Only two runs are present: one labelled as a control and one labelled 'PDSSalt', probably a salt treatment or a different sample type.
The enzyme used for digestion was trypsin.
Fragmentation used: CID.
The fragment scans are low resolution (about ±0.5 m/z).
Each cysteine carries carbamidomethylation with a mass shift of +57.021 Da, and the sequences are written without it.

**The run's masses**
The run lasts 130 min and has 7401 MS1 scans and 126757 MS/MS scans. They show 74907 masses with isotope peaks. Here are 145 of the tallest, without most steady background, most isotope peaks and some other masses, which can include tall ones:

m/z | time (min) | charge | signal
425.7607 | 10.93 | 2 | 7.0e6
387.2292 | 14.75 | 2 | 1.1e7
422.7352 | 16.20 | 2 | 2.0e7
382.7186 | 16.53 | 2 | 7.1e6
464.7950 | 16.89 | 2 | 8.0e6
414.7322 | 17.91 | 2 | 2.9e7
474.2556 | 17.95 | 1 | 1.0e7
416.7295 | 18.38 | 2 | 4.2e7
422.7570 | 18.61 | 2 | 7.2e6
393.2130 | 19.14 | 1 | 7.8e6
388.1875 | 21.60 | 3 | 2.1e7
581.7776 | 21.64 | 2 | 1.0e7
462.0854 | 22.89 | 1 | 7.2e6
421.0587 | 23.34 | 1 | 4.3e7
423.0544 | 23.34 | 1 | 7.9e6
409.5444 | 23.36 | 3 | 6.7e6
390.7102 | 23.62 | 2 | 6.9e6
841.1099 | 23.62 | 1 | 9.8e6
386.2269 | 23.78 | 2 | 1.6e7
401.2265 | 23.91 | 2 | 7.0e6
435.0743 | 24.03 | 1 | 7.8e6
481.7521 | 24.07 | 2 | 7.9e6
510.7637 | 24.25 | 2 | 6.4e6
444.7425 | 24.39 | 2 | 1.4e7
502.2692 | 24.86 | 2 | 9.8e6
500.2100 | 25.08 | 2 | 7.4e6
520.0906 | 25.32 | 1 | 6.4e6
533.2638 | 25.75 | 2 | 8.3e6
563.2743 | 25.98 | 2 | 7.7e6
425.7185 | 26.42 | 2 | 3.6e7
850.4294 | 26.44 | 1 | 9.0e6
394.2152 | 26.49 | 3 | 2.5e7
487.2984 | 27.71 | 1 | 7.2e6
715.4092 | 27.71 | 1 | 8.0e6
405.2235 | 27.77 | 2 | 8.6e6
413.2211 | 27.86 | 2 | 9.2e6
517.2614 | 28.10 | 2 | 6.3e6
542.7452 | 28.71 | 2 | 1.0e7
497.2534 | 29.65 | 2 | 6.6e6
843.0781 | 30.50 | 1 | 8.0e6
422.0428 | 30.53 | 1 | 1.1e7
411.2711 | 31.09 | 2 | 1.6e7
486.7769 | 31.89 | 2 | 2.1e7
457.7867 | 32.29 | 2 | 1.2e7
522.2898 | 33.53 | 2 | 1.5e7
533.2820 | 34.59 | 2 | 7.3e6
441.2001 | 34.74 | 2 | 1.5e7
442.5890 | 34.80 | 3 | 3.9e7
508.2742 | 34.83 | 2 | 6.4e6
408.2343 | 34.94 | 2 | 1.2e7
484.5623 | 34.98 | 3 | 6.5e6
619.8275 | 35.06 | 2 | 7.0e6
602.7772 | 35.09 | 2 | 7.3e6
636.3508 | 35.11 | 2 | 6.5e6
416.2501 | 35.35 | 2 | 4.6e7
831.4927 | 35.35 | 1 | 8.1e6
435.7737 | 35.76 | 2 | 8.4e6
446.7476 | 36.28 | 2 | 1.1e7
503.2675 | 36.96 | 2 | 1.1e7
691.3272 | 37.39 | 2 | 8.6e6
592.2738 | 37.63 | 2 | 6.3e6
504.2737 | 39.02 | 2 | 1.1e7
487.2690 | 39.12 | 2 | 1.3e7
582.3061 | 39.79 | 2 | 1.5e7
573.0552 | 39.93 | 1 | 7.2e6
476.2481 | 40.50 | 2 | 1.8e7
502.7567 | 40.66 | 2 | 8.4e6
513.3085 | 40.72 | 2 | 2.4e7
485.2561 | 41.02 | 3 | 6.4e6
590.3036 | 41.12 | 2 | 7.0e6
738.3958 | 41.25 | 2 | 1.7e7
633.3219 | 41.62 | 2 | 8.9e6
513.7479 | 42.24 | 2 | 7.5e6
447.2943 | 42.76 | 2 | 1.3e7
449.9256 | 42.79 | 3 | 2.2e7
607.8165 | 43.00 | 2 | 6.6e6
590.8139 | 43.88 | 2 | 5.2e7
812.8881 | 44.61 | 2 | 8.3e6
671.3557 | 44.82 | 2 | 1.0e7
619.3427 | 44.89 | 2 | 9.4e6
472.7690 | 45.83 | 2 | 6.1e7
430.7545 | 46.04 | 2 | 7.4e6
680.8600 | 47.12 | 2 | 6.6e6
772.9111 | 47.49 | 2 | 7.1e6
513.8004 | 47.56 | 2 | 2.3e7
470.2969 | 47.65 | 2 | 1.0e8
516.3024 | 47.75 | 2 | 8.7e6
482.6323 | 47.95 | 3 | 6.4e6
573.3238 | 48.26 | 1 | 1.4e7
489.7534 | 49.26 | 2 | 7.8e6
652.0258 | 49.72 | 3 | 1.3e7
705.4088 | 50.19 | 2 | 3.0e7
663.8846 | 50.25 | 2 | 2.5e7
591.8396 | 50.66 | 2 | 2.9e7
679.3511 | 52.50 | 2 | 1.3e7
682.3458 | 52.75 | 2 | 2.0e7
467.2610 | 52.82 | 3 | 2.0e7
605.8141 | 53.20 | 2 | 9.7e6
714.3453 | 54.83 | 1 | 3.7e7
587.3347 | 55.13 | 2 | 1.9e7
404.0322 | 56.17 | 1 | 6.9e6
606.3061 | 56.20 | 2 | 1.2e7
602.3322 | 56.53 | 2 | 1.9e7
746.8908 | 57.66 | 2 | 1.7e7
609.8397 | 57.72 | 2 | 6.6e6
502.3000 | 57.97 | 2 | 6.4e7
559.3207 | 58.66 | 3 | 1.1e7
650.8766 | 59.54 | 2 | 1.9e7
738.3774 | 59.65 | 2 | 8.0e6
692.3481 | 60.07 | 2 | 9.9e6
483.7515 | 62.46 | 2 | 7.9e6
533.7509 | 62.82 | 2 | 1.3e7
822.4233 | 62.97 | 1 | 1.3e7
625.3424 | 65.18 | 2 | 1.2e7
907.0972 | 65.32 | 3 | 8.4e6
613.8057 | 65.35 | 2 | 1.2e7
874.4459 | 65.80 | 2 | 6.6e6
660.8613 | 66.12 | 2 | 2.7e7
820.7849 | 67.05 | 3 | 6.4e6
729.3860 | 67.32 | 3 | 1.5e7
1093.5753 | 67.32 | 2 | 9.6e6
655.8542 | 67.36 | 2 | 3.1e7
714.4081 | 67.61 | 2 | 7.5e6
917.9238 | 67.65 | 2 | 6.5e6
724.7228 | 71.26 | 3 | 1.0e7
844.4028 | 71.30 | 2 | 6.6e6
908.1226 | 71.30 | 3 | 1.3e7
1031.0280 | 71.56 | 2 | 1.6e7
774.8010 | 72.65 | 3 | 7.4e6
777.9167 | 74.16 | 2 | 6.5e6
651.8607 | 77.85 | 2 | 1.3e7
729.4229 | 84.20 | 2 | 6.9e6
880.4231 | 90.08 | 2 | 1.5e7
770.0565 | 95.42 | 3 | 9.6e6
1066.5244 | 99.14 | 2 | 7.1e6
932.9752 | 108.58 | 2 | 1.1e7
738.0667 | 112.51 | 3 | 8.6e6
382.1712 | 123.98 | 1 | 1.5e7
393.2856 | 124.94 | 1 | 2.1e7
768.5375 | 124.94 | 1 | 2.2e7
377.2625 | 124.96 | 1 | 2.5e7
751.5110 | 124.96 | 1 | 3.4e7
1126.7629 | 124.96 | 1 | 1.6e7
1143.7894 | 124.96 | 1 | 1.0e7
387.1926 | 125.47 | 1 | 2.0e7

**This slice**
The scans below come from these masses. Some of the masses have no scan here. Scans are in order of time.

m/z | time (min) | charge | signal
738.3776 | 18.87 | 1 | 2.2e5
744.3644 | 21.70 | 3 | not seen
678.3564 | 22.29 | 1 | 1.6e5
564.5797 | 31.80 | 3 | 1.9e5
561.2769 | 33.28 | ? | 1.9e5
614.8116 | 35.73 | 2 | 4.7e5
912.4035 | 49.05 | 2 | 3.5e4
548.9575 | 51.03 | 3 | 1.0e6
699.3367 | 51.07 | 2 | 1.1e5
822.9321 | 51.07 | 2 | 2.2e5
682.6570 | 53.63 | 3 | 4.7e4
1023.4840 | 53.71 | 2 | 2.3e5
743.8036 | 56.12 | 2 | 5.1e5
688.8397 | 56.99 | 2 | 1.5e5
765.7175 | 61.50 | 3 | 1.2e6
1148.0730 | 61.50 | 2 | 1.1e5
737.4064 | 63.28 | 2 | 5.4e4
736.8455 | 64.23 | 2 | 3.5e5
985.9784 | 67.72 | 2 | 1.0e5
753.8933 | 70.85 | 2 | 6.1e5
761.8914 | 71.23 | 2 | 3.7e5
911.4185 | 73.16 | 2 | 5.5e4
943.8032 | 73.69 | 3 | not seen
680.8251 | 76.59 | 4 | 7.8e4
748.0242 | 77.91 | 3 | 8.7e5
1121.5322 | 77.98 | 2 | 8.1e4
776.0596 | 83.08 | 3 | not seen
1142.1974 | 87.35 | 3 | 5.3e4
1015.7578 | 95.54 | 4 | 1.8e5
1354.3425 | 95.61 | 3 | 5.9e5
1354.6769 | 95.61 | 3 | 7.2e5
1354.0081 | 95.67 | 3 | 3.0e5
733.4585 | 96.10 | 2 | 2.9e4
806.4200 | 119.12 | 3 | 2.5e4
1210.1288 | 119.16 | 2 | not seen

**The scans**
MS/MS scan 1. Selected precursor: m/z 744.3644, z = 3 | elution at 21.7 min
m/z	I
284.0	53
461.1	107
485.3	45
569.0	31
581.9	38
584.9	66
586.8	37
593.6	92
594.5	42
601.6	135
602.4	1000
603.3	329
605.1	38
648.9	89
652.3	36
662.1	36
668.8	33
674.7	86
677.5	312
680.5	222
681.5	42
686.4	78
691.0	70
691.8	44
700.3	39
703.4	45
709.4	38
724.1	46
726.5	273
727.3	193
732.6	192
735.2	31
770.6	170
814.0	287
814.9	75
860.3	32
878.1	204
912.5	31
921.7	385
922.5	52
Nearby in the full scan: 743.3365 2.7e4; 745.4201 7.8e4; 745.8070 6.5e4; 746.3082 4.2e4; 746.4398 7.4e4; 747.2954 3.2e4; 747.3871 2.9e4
Ranking:
* SSSQSQSSVGGAGAAGSRPATAGPR - good, 90%
Fragment assignments: y9 912.5, y13²⁺ 584.9, y15²⁺ +GA 648.9, y16²⁺ +G 677.5, y18²⁺ +SV 770.6, y19²⁺ +S 814.0, y20²⁺ +Q 878.1, y21²⁺ +S 921.7, b6 605.1, b9-H2O 860.3

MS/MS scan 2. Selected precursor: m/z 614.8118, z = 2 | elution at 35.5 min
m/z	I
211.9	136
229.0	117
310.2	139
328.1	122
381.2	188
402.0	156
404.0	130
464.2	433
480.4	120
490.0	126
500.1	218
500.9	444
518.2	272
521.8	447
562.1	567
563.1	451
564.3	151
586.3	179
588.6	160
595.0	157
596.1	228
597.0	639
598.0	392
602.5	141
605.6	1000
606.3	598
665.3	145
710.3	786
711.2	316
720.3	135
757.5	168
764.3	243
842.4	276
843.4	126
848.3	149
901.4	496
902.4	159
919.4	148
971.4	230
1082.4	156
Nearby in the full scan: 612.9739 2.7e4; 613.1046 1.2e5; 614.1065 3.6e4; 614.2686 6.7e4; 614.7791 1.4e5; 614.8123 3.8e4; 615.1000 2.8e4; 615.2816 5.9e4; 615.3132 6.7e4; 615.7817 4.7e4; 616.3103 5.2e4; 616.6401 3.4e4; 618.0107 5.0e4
Ranking:
* DLVGSGNPVDQK - good, 90%
Fragment assignments: y5 586.3, y7 +GN 757.5, y9 +GS 901.4, y10²⁺ +V 500.9, b2 +DL 229.0, b3 +V 328.1, b11 1082.4, b3-H2O 310.2, parent-H2O²⁺ 605.6, y9 iso1 902.4

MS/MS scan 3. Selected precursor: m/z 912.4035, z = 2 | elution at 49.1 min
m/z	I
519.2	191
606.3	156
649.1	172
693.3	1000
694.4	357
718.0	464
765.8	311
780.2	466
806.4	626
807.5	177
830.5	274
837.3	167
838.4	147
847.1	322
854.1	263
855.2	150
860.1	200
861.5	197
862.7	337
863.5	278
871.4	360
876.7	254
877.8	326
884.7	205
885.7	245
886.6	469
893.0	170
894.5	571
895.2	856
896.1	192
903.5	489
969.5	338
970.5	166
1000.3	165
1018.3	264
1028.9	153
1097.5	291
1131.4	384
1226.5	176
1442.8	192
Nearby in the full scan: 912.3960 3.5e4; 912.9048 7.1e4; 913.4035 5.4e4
Ranking:
* MYSSEEQYISSSDGLK - firm, 99%
Fragment assignments: y5 519.2, y6 +S 606.3, y7 +S 693.3, y8 +I 806.4, y9 +Y 969.5, y10 +Q 1097.5, y11 +E 1226.5, y13 +SE 1442.8, y14²⁺ +S 765.8, y15²⁺ +Y 847.1, b8 1018.3, b9 +I 1131.4, b7-H2O 837.3, b8-H2O 1000.3, parent-H2O²⁺ 903.5, y7 iso1 694.4, y8 iso1 807.5, y9 iso1 970.5

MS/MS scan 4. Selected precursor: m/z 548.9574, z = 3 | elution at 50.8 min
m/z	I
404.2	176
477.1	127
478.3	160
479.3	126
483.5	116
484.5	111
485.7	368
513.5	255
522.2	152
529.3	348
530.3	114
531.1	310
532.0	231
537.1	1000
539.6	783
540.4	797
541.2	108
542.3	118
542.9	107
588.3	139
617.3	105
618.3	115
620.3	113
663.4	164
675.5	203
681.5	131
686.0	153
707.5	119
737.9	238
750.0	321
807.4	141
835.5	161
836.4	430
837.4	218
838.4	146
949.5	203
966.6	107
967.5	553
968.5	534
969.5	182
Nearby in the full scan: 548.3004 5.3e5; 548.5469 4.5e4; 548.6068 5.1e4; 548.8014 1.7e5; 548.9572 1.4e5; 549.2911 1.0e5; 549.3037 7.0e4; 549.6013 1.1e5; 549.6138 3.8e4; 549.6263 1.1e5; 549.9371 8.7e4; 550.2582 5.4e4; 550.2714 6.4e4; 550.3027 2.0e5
Ranking:
* AHNELLEYSTVLQK - firm, 99%
Fragment assignments: y5 588.3, y6 +S 675.5, y8 +EY 967.5, b7 807.4, b7²⁺ 404.2, b8²⁺ +Y 485.7, b9²⁺ +S 529.3, b12²⁺ +TVL 686.0, b13²⁺ +Q 750.0, b11-H2O²⁺ 620.3

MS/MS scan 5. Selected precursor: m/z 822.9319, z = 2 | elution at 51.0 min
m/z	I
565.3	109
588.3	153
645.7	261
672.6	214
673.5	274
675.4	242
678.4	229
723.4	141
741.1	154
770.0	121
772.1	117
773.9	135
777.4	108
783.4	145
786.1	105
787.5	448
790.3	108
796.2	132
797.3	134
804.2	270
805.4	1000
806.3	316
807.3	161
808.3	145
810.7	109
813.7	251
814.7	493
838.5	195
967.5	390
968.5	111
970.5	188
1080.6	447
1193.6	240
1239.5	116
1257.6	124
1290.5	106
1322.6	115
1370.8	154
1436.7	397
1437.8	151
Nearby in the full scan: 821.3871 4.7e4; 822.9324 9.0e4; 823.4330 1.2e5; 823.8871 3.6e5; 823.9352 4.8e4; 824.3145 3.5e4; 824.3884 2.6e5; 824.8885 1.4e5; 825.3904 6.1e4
Same neutral mass as scan 4, at another charge and at about the same time. The peaks in common include scan 4's y5, y6 and y8.
Ranking:
* AHNELLEYSTVLQK - firm, 99%
Fragment assignments: y5 588.3, y6 +S 675.4, y7 +Y 838.5, y8 +E 967.5, y9 +L 1080.6, y10 +L 1193.6, y11 +E 1322.6, y12 +N 1436.7, y13²⁺ +H 787.5, b5 565.3, b6 +L 678.4, b8 +EY 970.5, b11 +STV 1257.6, b12 +L 1370.8, b7-NH3 790.3, b11-H2O 1239.5, parent-H2O²⁺ 813.7, y8 iso1 968.5, y12 iso1 1437.8

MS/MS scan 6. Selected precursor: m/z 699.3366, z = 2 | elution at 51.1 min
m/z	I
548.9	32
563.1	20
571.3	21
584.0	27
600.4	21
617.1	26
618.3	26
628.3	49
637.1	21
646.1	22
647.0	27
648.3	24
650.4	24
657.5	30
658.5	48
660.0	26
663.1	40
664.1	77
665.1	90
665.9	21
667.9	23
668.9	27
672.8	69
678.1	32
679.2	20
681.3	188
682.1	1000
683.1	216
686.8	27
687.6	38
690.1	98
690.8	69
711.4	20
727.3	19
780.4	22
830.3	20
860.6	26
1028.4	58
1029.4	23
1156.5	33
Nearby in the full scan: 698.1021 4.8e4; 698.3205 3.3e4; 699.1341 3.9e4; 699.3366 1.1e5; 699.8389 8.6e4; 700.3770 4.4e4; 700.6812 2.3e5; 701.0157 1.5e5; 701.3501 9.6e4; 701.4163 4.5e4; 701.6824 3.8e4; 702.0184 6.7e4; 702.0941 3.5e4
Ranking:
* VGNVDDAVGYFNK - good, 90%
Fragment assignments: y4 571.3, y5 +G 628.3, y6 +V 727.3, y9 +DDA 1028.4, b6 600.4, parent-H2O²⁺ 690.1, y9 iso1 1029.4

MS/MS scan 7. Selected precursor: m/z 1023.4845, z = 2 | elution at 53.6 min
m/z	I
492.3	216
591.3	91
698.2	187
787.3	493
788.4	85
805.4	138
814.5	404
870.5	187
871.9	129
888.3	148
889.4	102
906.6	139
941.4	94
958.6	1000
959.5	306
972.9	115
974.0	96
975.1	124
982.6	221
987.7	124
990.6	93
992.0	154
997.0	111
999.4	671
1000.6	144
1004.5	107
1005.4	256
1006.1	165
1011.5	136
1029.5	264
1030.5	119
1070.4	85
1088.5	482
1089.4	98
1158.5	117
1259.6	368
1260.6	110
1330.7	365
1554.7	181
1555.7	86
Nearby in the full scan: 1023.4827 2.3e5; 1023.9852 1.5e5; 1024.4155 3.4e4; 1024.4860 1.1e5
Ranking:
* (+42.01)-SSSDPSLATEAPQAAVTSER - good, 90%
Fragment assignments: y4 492.3, y5 +V 591.3, y9 958.6, y10 +A 1029.5, y11 +E 1158.5, y12 +T 1259.6, y13 +A 1330.7, y16²⁺ +PSL 814.5, y17²⁺ +D 871.9, b8 787.3, b9 +T 888.3, b11 +EA 1088.5, b16 1554.7, y10-H2O 1011.5, y16-H2O²⁺ 805.4, b7-H2O 698.2, b9-H2O 870.5, b10-H2O 999.4, b11-H2O 1070.4, b8 iso1 788.4, b9 iso1 889.4, y9 iso1 959.5, b10-H2O iso1 1000.6, y10 iso1 1030.5, b11 iso1 1089.4, y12 iso1 1260.6, b16 iso1 1555.7

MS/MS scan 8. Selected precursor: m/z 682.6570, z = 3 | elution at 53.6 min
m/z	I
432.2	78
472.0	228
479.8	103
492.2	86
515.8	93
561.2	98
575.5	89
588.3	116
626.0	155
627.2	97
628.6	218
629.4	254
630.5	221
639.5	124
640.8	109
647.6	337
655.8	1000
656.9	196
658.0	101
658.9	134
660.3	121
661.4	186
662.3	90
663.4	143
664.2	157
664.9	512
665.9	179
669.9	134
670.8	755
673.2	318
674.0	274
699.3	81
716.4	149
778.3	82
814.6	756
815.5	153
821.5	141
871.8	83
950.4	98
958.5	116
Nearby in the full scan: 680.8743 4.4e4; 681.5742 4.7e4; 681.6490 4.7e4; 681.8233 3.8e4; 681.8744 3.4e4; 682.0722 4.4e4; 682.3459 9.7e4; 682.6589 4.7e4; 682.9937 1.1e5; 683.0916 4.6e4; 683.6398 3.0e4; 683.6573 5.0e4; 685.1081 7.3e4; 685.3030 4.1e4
The same neutral mass as scan 7, at another charge and at about the same time. Shared peaks include scan 7's y4, y9 and y16²⁺.
Ranking:
* (+42.01)-SSSDPSLATEAPQAAVTSER - good, 90%
Fragment assignments: y4 492.2, y9 958.5, y16²⁺ 814.6, b7 or y7-NH3 716.4, y17²⁺ or b18²⁺ 871.8

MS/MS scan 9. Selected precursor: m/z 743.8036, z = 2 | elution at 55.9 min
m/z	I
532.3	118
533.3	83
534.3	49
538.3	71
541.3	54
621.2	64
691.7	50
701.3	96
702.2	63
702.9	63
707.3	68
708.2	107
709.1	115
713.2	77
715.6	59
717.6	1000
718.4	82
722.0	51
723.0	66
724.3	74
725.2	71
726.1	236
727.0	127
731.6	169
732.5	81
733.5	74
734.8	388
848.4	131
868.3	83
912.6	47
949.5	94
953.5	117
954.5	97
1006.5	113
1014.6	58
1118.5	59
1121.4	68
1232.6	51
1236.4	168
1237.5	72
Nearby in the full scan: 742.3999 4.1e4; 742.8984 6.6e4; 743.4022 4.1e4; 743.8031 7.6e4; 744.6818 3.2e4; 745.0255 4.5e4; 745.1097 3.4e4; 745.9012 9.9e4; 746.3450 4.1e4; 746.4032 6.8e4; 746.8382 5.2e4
Ranking:
* SYDDGTFYFDEK - firm, 99%
Fragment assignments: y5 701.3, y6 +F 848.4, y7 +T 949.5, y8 +G 1006.5, y9 +D 1121.4, y10 +D 1236.4, b6-H2O 621.2, parent-H2O²⁺ 734.8, y10 iso1 1237.5

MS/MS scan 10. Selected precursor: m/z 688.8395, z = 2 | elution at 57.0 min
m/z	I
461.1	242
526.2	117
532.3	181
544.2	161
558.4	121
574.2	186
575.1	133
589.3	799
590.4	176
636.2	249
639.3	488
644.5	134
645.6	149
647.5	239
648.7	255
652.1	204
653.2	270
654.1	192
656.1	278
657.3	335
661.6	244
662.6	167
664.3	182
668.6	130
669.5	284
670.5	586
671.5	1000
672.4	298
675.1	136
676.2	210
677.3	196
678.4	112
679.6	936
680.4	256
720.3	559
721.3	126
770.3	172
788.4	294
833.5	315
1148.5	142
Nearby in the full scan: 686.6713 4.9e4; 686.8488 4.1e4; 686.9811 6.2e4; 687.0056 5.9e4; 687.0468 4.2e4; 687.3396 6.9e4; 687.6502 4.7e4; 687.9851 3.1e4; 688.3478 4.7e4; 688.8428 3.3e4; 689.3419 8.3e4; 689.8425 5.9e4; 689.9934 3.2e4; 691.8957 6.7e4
Ranking:
* EVSDLLMGAADGAK - good, 90%
Fragment assignments: y5 461.1, y6 +A 532.3, y7 +G 589.3, y8 +M 720.3, y9 +L 833.5, y12 +SDL 1148.5, b5 544.2, b6 +L 657.3, b7 +M 788.4, b5-H2O 526.2, b6-H2O 639.3, b7-H2O 770.3, parent-H2O²⁺ 679.6, y7 iso1 590.4, y8 iso1 721.3

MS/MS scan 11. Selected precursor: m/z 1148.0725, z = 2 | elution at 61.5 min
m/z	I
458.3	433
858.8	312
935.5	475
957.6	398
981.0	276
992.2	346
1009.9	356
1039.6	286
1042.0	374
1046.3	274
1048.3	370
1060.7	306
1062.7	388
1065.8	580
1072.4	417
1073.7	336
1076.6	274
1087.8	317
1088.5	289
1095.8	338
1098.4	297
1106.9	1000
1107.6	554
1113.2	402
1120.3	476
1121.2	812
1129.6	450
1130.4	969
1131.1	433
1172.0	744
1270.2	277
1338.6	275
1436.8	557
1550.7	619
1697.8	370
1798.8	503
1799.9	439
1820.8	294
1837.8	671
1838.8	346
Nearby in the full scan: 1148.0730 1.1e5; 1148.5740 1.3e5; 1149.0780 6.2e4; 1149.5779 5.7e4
Ranking:
* AQLLATFNSYNDQFSHPITK - firm, 99%
Fragment assignments: y4 458.3, y8 957.6, y12 1436.8, y13 +N 1550.7, y14 +F 1697.8, y15 +T 1798.8, y16²⁺ +A 935.5, y17²⁺ +L 992.2, b12 1338.6, b16 1837.8, y18-H2O²⁺ 1039.6, b16-NH3 1820.8, y15 iso1 1799.9, b16 iso1 1838.8

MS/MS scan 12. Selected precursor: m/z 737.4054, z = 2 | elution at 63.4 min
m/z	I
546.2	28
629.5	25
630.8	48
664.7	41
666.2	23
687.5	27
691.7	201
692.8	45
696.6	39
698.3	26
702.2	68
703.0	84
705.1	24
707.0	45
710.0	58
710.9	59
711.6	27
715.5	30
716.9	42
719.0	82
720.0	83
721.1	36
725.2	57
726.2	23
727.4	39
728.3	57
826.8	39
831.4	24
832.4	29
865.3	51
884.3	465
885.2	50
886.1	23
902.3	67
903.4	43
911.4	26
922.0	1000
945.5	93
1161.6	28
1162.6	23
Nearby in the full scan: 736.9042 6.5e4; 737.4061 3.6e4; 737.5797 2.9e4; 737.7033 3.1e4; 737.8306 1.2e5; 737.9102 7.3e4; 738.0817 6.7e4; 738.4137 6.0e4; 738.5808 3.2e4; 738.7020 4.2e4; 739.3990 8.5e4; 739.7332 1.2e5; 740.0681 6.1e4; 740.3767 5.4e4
Ranking:
* VLVCVAEDDVLLK via the M+1 peak - firm, 99%
Fragment assignments: y7 831.4, y10 +CVA 1161.6, y10 iso1 1162.6

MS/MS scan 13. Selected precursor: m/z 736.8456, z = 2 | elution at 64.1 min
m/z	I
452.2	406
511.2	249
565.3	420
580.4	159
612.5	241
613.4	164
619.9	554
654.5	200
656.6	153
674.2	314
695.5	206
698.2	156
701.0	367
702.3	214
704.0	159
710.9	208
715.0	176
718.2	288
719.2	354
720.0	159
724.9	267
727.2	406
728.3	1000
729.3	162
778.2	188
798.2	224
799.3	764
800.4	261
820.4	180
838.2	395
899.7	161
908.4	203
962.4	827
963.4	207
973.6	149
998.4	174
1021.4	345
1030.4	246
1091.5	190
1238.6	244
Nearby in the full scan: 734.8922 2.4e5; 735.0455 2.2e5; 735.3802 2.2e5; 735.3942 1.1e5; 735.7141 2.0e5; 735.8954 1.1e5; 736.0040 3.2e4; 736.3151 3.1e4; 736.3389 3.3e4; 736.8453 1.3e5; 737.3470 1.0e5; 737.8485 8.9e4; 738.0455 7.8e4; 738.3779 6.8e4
Ranking:
* YAFEYAYLNYR - firm, 99%
Fragment assignments: y3 +NYR 452.2, y4 +L 565.3, y5 +Y 728.3, y6 +A 799.3, y7 +Y 962.4, y8 +E 1091.5, y9 +F 1238.6, y9²⁺ 619.9, b4 511.2, b5 +Y 674.2, b7 +AY 908.4, b8 +L 1021.4, y5 iso1 729.3, y6 iso1 800.4, y7 iso1 963.4

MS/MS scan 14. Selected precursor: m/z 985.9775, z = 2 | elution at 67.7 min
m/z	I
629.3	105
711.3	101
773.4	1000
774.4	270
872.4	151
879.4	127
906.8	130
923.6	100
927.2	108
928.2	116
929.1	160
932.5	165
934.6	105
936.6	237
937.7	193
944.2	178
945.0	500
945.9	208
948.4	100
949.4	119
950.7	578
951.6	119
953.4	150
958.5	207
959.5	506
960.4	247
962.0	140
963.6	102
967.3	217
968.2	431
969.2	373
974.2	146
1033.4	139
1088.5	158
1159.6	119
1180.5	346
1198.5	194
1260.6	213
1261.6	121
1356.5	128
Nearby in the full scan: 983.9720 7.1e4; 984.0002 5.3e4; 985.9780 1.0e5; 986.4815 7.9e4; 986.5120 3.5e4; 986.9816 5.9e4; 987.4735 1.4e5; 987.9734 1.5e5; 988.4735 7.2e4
Ranking:
* YGDYLVTAESVPMIQER - good, 90%
Fragment assignments: y6 773.4, y7 +V 872.4, y8 +S 959.5, y9 +E 1088.5, y10 +A 1159.6, y11 +T 1260.6, b6 711.3, b11 1198.5, b11-H2O 1180.5, y6 iso1 774.4, y8 iso1 960.4, y11 iso1 1261.6

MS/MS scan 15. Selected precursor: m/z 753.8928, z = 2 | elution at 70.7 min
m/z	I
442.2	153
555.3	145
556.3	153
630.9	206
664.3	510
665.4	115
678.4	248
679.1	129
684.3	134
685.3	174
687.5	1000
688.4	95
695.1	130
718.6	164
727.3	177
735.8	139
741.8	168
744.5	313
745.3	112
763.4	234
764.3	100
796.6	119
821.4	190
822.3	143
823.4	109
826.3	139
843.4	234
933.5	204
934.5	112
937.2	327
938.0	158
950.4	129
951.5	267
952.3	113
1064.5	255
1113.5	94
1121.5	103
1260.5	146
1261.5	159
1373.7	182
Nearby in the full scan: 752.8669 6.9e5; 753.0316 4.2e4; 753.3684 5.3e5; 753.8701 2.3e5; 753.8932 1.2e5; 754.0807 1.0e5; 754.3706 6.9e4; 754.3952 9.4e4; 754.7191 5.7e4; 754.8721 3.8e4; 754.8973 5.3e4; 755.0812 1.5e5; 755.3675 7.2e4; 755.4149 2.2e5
Ranking:
* SNLAGMGIVPLCFK - good, 90%
Fragment assignments: y5 664.3, y6 +V 763.4, y8 +GI 933.5, y9 +M 1064.5, y10 +G 1121.5, b9 843.4, b6-H2O 556.3, b8-NH3 727.3, b9-NH3 826.3, y5 iso1 665.4, y6 iso1 764.3, y8 iso1 934.5

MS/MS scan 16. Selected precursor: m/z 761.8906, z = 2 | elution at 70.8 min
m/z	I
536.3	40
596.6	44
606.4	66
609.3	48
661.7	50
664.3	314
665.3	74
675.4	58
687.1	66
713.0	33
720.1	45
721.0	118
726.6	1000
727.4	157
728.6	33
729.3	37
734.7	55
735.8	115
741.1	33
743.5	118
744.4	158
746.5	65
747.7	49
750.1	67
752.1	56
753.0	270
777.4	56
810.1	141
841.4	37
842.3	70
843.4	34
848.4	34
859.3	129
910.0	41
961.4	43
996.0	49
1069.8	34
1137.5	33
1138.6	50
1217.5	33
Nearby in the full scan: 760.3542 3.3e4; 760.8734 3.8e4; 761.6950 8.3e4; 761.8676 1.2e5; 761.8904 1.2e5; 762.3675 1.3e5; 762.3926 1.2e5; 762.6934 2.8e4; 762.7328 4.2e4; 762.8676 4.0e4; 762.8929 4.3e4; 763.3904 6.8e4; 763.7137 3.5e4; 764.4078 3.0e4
Compared with scan 15, this peptide measures about 16.00 Da heavier. Shared peaks include that scan's y5. Shifted by that mass: that scan's b9 to 859.3, y10 to 1137.5.
Ranking:
* SNLAGM(+15.99)GIVPLCFK - fair, 80%
* SNLAGM(+15.99)GVIPLCFK - speculative, 5%
The order of two neighbouring residues is in doubt.
Fragment assignments under the best match: y5 664.3, y10 1137.5, b9 859.3, b8-NH3 743.5, b9-H2O 841.4, b9-NH3 842.3, parent-H2O²⁺ 753.0, y5 iso1 665.3, b9-NH3 iso1 843.4

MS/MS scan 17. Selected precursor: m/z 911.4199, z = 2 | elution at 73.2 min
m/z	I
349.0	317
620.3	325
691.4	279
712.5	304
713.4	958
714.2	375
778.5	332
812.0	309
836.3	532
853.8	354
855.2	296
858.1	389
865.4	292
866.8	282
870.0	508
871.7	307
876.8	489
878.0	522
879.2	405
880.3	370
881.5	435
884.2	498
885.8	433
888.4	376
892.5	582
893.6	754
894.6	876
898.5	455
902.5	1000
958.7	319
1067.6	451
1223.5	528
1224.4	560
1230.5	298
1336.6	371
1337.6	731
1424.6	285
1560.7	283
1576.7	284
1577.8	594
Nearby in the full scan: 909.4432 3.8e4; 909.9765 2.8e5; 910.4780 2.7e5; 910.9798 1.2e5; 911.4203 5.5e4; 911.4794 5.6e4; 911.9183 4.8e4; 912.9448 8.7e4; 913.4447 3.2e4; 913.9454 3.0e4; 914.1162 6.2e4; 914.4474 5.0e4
Ranking:
* SLFEDYFDNAGTISSR - good, 90%
Fragment assignments: y3 +SSR 349.0, y6 +GTI 620.3, y7 +A 691.4, y10 +FDN 1067.6, y11 +Y 1230.5, b14 1560.7

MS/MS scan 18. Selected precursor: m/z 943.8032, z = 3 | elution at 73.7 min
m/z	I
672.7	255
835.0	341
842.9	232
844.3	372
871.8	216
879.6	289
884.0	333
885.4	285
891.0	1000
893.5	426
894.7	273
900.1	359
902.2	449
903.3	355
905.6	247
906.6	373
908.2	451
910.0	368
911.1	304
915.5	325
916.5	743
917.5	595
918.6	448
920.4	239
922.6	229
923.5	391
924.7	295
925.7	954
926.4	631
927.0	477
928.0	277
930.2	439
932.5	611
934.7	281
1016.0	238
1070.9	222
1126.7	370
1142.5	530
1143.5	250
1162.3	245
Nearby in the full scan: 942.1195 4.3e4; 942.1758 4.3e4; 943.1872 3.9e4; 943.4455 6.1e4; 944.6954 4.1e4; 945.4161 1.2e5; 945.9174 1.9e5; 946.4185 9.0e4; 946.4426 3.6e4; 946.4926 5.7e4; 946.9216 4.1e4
Ranking:
* GGEKENLDLSDLNTSLPAAAAALSAEDR via the M+1 peak - speculative, 35%
* something else - fair, 65%
Fragment assignments: y12 1142.5, y18²⁺ 893.5, y26³⁺ 905.6, b16²⁺ 844.3, b23²⁺ 1126.7, y9-H2O 885.4, y12 iso1 1143.5

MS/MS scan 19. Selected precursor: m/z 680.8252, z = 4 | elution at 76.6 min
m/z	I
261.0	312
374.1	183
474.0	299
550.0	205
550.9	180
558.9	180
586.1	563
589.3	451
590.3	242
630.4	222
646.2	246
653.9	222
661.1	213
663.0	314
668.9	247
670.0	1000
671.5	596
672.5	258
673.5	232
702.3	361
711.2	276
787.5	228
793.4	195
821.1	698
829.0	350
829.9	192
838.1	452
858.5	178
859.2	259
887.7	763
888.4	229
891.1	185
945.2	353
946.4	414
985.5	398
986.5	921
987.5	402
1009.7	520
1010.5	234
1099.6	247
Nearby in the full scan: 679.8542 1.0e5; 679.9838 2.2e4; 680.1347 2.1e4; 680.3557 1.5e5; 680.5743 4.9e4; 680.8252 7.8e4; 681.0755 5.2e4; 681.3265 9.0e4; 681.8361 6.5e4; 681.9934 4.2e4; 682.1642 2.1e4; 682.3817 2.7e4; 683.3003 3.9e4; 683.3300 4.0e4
Ranking:
* AFEYFDKDHSGYITVDELEEALK via the M+1 peak - good, 90%
Fragment assignments: y5 589.3, y6 +L 702.3, y8 +DE 946.4, y8²⁺ 474.0, b13²⁺ 787.5, b14²⁺ +T 838.1, b14³⁺ 558.9, b15²⁺ +V 887.7, b16²⁺ +D 945.2, b17²⁺ +E 1009.7, b18³⁺ +L 711.2, b21³⁺ +EEA 821.1, b22³⁺ +L 858.5, y11²⁺ or b16³⁺ 630.4

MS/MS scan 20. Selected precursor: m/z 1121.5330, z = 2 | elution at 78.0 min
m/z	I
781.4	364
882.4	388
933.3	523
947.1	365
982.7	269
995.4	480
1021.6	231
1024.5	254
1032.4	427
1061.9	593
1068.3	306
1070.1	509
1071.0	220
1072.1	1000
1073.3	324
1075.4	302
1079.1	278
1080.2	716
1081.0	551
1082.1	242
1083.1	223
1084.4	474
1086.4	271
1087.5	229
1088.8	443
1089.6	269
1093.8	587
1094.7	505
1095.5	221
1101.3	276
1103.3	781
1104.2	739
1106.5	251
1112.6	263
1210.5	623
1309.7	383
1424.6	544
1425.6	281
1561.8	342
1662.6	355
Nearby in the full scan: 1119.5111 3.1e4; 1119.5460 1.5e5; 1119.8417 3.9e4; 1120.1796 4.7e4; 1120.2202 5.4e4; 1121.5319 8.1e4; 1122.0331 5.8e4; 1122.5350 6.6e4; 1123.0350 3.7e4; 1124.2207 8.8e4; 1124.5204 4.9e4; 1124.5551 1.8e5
Ranking:
* GFFEVTHDVSQLTCADFLR - good, 90%
Fragment assignments: y6 781.4, y7 +T 882.4, y8 +L 995.4, y10 +SQ 1210.5, y11 +V 1309.7, y12 +D 1424.6, y13 +H 1561.8, y14 +T 1662.6, b8 933.3, b9 +V 1032.4, y9-NH3 1106.5, b10-H2O 1101.3, parent-H2O²⁺ 1112.6, y12 iso1 1425.6

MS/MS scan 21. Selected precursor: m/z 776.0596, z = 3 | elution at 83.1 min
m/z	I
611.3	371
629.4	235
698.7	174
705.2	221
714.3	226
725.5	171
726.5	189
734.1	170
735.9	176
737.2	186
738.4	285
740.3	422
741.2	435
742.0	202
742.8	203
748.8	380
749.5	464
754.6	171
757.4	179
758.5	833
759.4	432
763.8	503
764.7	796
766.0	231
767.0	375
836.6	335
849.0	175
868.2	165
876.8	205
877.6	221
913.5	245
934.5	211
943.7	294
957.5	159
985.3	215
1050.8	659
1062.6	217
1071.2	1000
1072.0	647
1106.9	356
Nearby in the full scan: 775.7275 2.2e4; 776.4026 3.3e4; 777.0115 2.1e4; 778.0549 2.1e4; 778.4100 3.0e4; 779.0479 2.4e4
Ranking: unassigned

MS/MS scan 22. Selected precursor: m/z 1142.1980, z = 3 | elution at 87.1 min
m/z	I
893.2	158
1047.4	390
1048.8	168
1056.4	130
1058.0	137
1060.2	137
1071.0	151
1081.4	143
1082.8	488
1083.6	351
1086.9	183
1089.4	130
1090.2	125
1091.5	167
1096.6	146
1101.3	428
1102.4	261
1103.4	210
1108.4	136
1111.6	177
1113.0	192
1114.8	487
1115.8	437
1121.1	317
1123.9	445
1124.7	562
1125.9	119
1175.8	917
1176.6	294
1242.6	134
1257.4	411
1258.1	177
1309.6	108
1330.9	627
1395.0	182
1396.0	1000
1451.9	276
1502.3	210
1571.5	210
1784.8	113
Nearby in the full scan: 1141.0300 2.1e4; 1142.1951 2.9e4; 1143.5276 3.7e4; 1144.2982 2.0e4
Ranking:
* AYDATIEFYWAPLLAESNADDGVEHQLNDR via the M+1 peak - good, 90%
Fragment assignments: y19²⁺ 1047.4, y20²⁺ +A 1082.8, y21²⁺ +W 1175.8, y23²⁺ +FY 1330.9, y24²⁺ +E 1395.0, y25²⁺ +I 1451.9, b9-H2O 1056.4, b10-H2O 1242.6, y22²⁺ or b23²⁺ 1257.4

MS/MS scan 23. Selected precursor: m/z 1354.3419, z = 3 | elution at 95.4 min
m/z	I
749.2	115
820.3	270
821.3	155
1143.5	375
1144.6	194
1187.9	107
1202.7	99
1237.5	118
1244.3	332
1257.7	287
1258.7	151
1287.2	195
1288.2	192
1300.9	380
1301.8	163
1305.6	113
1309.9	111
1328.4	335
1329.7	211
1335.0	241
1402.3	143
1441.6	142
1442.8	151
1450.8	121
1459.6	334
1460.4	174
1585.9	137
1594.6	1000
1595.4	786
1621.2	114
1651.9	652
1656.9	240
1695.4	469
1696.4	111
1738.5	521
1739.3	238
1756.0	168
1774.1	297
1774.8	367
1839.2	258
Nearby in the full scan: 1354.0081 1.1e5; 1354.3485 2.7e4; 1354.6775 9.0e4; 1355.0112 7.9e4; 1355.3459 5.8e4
Ranking:
* AELAEASSNPETFLLDALHSSGYSGALAN(+0.98)PLIASEASISR - tentative, 45%
* AELAEASSNPETFLLDALHSSGYSGALANPLIASEASISR via the M+1 peak - speculative, 35%
* something else - speculative, 20%
Deamidation and a 13C precursor both add about 1 Da.
Fragment assignments under the best match: y7 749.2, y8 +A 820.3, y11 +PLI 1143.5, y13 +AN(+0.98) 1329.7, y14 +L 1442.8, y25²⁺ 1244.3, y26²⁺ +L 1300.9, y31²⁺ 1594.6, y32²⁺ +N 1651.9, y33²⁺ +S 1695.4, y34²⁺ +S 1738.5, y35²⁺ +A 1774.8, y36²⁺ +E 1839.2, b23²⁺ 1202.7, b26²⁺ +SGA 1309.9, b28²⁺ +LA 1402.3, b29²⁺ +N(+0.98) 1459.6, b32²⁺ +PLI 1621.2, b33²⁺ +A 1656.9, y31-H2O²⁺ 1585.9, b29-H2O²⁺ 1450.8, b35-H2O²⁺ 1756.0, b24-NH3²⁺ or b24-H2O²⁺ 1237.5, y8 iso1 821.3, y11 iso1 1144.6

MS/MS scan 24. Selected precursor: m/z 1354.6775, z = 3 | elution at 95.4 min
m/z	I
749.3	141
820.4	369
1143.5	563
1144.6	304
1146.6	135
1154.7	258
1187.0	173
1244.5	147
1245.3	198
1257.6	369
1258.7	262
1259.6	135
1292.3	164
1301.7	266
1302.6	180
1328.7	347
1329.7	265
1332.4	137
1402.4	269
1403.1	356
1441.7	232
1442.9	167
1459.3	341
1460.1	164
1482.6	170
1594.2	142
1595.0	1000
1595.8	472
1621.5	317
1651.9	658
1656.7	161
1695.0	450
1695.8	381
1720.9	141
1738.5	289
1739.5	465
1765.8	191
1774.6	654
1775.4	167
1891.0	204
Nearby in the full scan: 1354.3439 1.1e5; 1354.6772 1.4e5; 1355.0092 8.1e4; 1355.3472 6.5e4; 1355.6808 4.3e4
Ranking:
* AELAEASSNPETFLLDALHSSGYSGALANPLIASEASISR via the M+2 peak - good, 85%
* something else - speculative, 15%
Fragment assignments: y7 749.3, y8 +A 820.4, y11 +PLI 1143.5, y12 +N 1257.6, y13 +A 1328.7, y14 +L 1441.7, y24²⁺ 1187.0, y25²⁺ +D 1244.5, y31²⁺ 1594.2, y33²⁺ +SN 1695.0, y34²⁺ +S 1738.5, b28²⁺ 1402.4, b29²⁺ +N 1459.3, b38-H2O²⁺ 1891.0, b33²⁺ or y17 1656.7, y11 iso1 1144.6, y12 iso1 1258.7, y13 iso1 1329.7

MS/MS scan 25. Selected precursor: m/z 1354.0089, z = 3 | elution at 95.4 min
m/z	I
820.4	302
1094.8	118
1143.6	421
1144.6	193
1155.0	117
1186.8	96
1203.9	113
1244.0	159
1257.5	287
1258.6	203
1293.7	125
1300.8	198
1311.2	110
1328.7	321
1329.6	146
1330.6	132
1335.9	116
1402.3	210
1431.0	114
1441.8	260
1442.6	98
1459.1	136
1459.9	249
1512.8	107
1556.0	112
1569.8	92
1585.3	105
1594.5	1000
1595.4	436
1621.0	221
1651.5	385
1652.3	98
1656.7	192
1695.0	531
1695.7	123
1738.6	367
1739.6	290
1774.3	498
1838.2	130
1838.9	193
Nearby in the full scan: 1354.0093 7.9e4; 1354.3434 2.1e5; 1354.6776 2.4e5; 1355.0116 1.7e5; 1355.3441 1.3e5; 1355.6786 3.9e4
Ranking:
* AELAEASSNPETFLLDALHSSGYSGALANPLIASEASISR - good, 90%
Fragment assignments: y8 820.4, y11 +PLI 1143.6, y12 +N 1257.5, y13 +A 1328.7, y14 +L 1441.8, y15 +A 1512.8, y16 +G 1569.8, y22²⁺ 1094.8, y24²⁺ +AL 1186.8, y25²⁺ +D 1244.0, y26²⁺ +L 1300.8, y28²⁺ +FL 1431.0, y31²⁺ +PET 1594.5, y32²⁺ +N 1651.5, y33²⁺ +S 1695.0, y34²⁺ +S 1738.6, y35²⁺ +A 1774.3, y36²⁺ +E 1838.2, b28²⁺ 1402.3, b29²⁺ +N 1459.1, b32²⁺ +PLI 1621.0, y31-H2O²⁺ 1585.3, y17 or b33²⁺ 1656.7, y11 iso1 1144.6, y12 iso1 1258.6, y13 iso1 1329.6

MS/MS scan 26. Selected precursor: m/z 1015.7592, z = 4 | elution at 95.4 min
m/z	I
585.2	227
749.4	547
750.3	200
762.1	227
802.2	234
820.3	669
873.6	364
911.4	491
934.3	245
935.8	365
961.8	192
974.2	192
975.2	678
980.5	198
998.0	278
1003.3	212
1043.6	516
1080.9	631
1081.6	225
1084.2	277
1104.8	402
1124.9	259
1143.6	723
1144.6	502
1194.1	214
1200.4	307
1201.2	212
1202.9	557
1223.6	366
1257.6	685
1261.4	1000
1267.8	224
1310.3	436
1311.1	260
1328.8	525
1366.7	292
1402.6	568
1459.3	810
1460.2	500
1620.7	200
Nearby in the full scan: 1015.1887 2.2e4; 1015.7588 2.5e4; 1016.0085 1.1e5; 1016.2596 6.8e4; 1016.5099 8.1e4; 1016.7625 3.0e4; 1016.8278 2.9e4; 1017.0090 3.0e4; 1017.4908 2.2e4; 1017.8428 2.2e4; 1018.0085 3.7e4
The same neutral mass as scan 25, in a different charge state and at about the same time. Shared peaks include scan 25's b28²⁺, b29²⁺, b32²⁺, y8, y11, y12 and y13.
Ranking:
* AELAEASSNPETFLLDALHSSGYSGALANPLIASEASISR - good, 90%
Fragment assignments: y7 749.4, y8 +A 820.3, y11 +PLI 1143.6, y12 +N 1257.6, y13 +A 1328.8, b6 585.2, b9 +SSN 873.6, b12 +PET 1200.4, b23²⁺ 1202.9, b26²⁺ +SGA 1310.3, b27²⁺ +L 1366.7, b28²⁺ +A 1402.6, b29²⁺ +N 1459.3, b32²⁺ +PLI 1620.7, y7 iso1 750.3, y11 iso1 1144.6, b12 iso1 1201.2

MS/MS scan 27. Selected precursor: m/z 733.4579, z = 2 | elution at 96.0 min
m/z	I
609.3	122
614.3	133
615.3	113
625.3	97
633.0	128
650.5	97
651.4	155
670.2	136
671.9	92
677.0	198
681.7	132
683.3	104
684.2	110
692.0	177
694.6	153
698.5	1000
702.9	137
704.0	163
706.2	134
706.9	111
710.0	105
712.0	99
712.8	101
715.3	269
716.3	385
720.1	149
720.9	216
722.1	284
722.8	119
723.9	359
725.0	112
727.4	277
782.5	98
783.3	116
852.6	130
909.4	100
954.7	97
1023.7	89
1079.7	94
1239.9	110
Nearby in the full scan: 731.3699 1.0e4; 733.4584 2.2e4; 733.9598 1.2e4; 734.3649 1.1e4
Ranking:
* ILGLDNILNIVIR - firm, 99%
Fragment assignments: y5 614.3, y6 +L 727.4, y8 +NI 954.7, y12²⁺ 677.0, b8 852.6, b10 +NI 1079.7, b6-NH3 609.3

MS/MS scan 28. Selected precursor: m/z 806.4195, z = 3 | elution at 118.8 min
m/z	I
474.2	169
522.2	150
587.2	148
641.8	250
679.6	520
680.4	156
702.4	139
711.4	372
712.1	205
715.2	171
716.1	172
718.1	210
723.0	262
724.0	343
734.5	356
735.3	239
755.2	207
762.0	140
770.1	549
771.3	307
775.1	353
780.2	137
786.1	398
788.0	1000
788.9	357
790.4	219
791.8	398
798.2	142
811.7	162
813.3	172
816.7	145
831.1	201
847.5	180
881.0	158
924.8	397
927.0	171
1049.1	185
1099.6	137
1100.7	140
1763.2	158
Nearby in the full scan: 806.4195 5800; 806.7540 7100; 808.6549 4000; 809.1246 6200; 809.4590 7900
Ranking:
* FSPQEAAQALDQAVNLFLEIGR - tentative, 60%
* something else - tentative, 40%
Fragment assignments: y4 474.2, y5 +L 587.2, y6 +F 734.5, y7 +L 847.5, y14²⁺ 780.2, b13²⁺ 679.6, b15²⁺ +VN 786.1

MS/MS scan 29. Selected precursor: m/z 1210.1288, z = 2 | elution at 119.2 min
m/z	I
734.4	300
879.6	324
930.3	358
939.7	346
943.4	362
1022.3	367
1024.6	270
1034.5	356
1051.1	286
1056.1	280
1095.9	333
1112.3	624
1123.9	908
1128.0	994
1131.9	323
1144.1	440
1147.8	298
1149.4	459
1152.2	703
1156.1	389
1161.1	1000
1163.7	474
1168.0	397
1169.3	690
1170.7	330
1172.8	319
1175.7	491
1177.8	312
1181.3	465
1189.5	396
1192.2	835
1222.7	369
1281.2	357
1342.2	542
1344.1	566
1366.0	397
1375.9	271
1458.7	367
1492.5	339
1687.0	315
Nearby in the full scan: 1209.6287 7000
Ranking:
* FSPQEAAQALDQAVNLFLEIGR via the M+2 peak - tentative, 55%
* LLLKLGMLCSQSNPESRPSMR via the M+2 peak - speculative, 20%
* something else - speculative, 25%
The fragments do not clearly separate these candidates.
Fragment assignments under the best match: y6 734.4, y10 1131.9, y15 1687.0, y16²⁺ +A 879.6, b9 930.3

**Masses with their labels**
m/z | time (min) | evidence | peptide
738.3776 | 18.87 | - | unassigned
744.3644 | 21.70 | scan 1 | SSSQSQSSVGGAGAAGSRPATAGPR
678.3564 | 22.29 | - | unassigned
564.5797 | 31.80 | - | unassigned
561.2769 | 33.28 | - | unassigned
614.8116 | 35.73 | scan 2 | DLVGSGNPVDQK
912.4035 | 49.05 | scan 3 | MYSSEEQYISSSDGLK
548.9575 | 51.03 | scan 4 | AHNELLEYSTVLQK
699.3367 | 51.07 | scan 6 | VGNVDDAVGYFNK
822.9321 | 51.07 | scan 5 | AHNELLEYSTVLQK
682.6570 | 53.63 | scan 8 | (+42.01)-SSSDPSLATEAPQAAVTSER
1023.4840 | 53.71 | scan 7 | (+42.01)-SSSDPSLATEAPQAAVTSER
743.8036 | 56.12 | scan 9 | SYDDGTFYFDEK
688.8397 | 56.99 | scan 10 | EVSDLLMGAADGAK
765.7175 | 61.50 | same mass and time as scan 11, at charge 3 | AQLLATFNSYNDQFSHPITK
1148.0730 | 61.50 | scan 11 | AQLLATFNSYNDQFSHPITK
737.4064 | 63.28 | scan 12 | VLVCVAEDDVLLK via the M+1 peak
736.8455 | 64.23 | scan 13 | YAFEYAYLNYR
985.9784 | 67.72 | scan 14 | YGDYLVTAESVPMIQER
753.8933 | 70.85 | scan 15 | SNLAGMGIVPLCFK
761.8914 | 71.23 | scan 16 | SNLAGM(+15.99)GIVPLCFK (uncertain)
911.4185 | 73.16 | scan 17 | SLFEDYFDNAGTISSR
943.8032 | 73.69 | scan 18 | GGEKENLDLSDLNTSLPAAAAALSAEDR via the M+1 peak (only a guess)
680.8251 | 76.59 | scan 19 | AFEYFDKDHSGYITVDELEEALK via the M+1 peak
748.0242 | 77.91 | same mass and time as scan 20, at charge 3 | GFFEVTHDVSQLTCADFLR
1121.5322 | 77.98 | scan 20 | GFFEVTHDVSQLTCADFLR
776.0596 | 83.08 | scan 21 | unassigned
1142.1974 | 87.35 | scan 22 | AYDATIEFYWAPLLAESNADDGVEHQLNDR via the M+1 peak
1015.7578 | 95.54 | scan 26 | AELAEASSNPETFLLDALHSSGYSGALANPLIASEASISR
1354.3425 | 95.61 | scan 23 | AELAEASSNPETFLLDALHSSGYSGALAN(+0.98)PLIASEASISR (only a guess)
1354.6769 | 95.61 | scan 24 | AELAEASSNPETFLLDALHSSGYSGALANPLIASEASISR via the M+2 peak
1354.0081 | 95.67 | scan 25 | AELAEASSNPETFLLDALHSSGYSGALANPLIASEASISR
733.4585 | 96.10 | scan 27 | ILGLDNILNIVIR
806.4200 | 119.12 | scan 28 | FSPQEAAQALDQAVNLFLEIGR (uncertain)
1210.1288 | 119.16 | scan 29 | FSPQEAAQALDQAVNLFLEIGR via the M+2 peak (uncertain)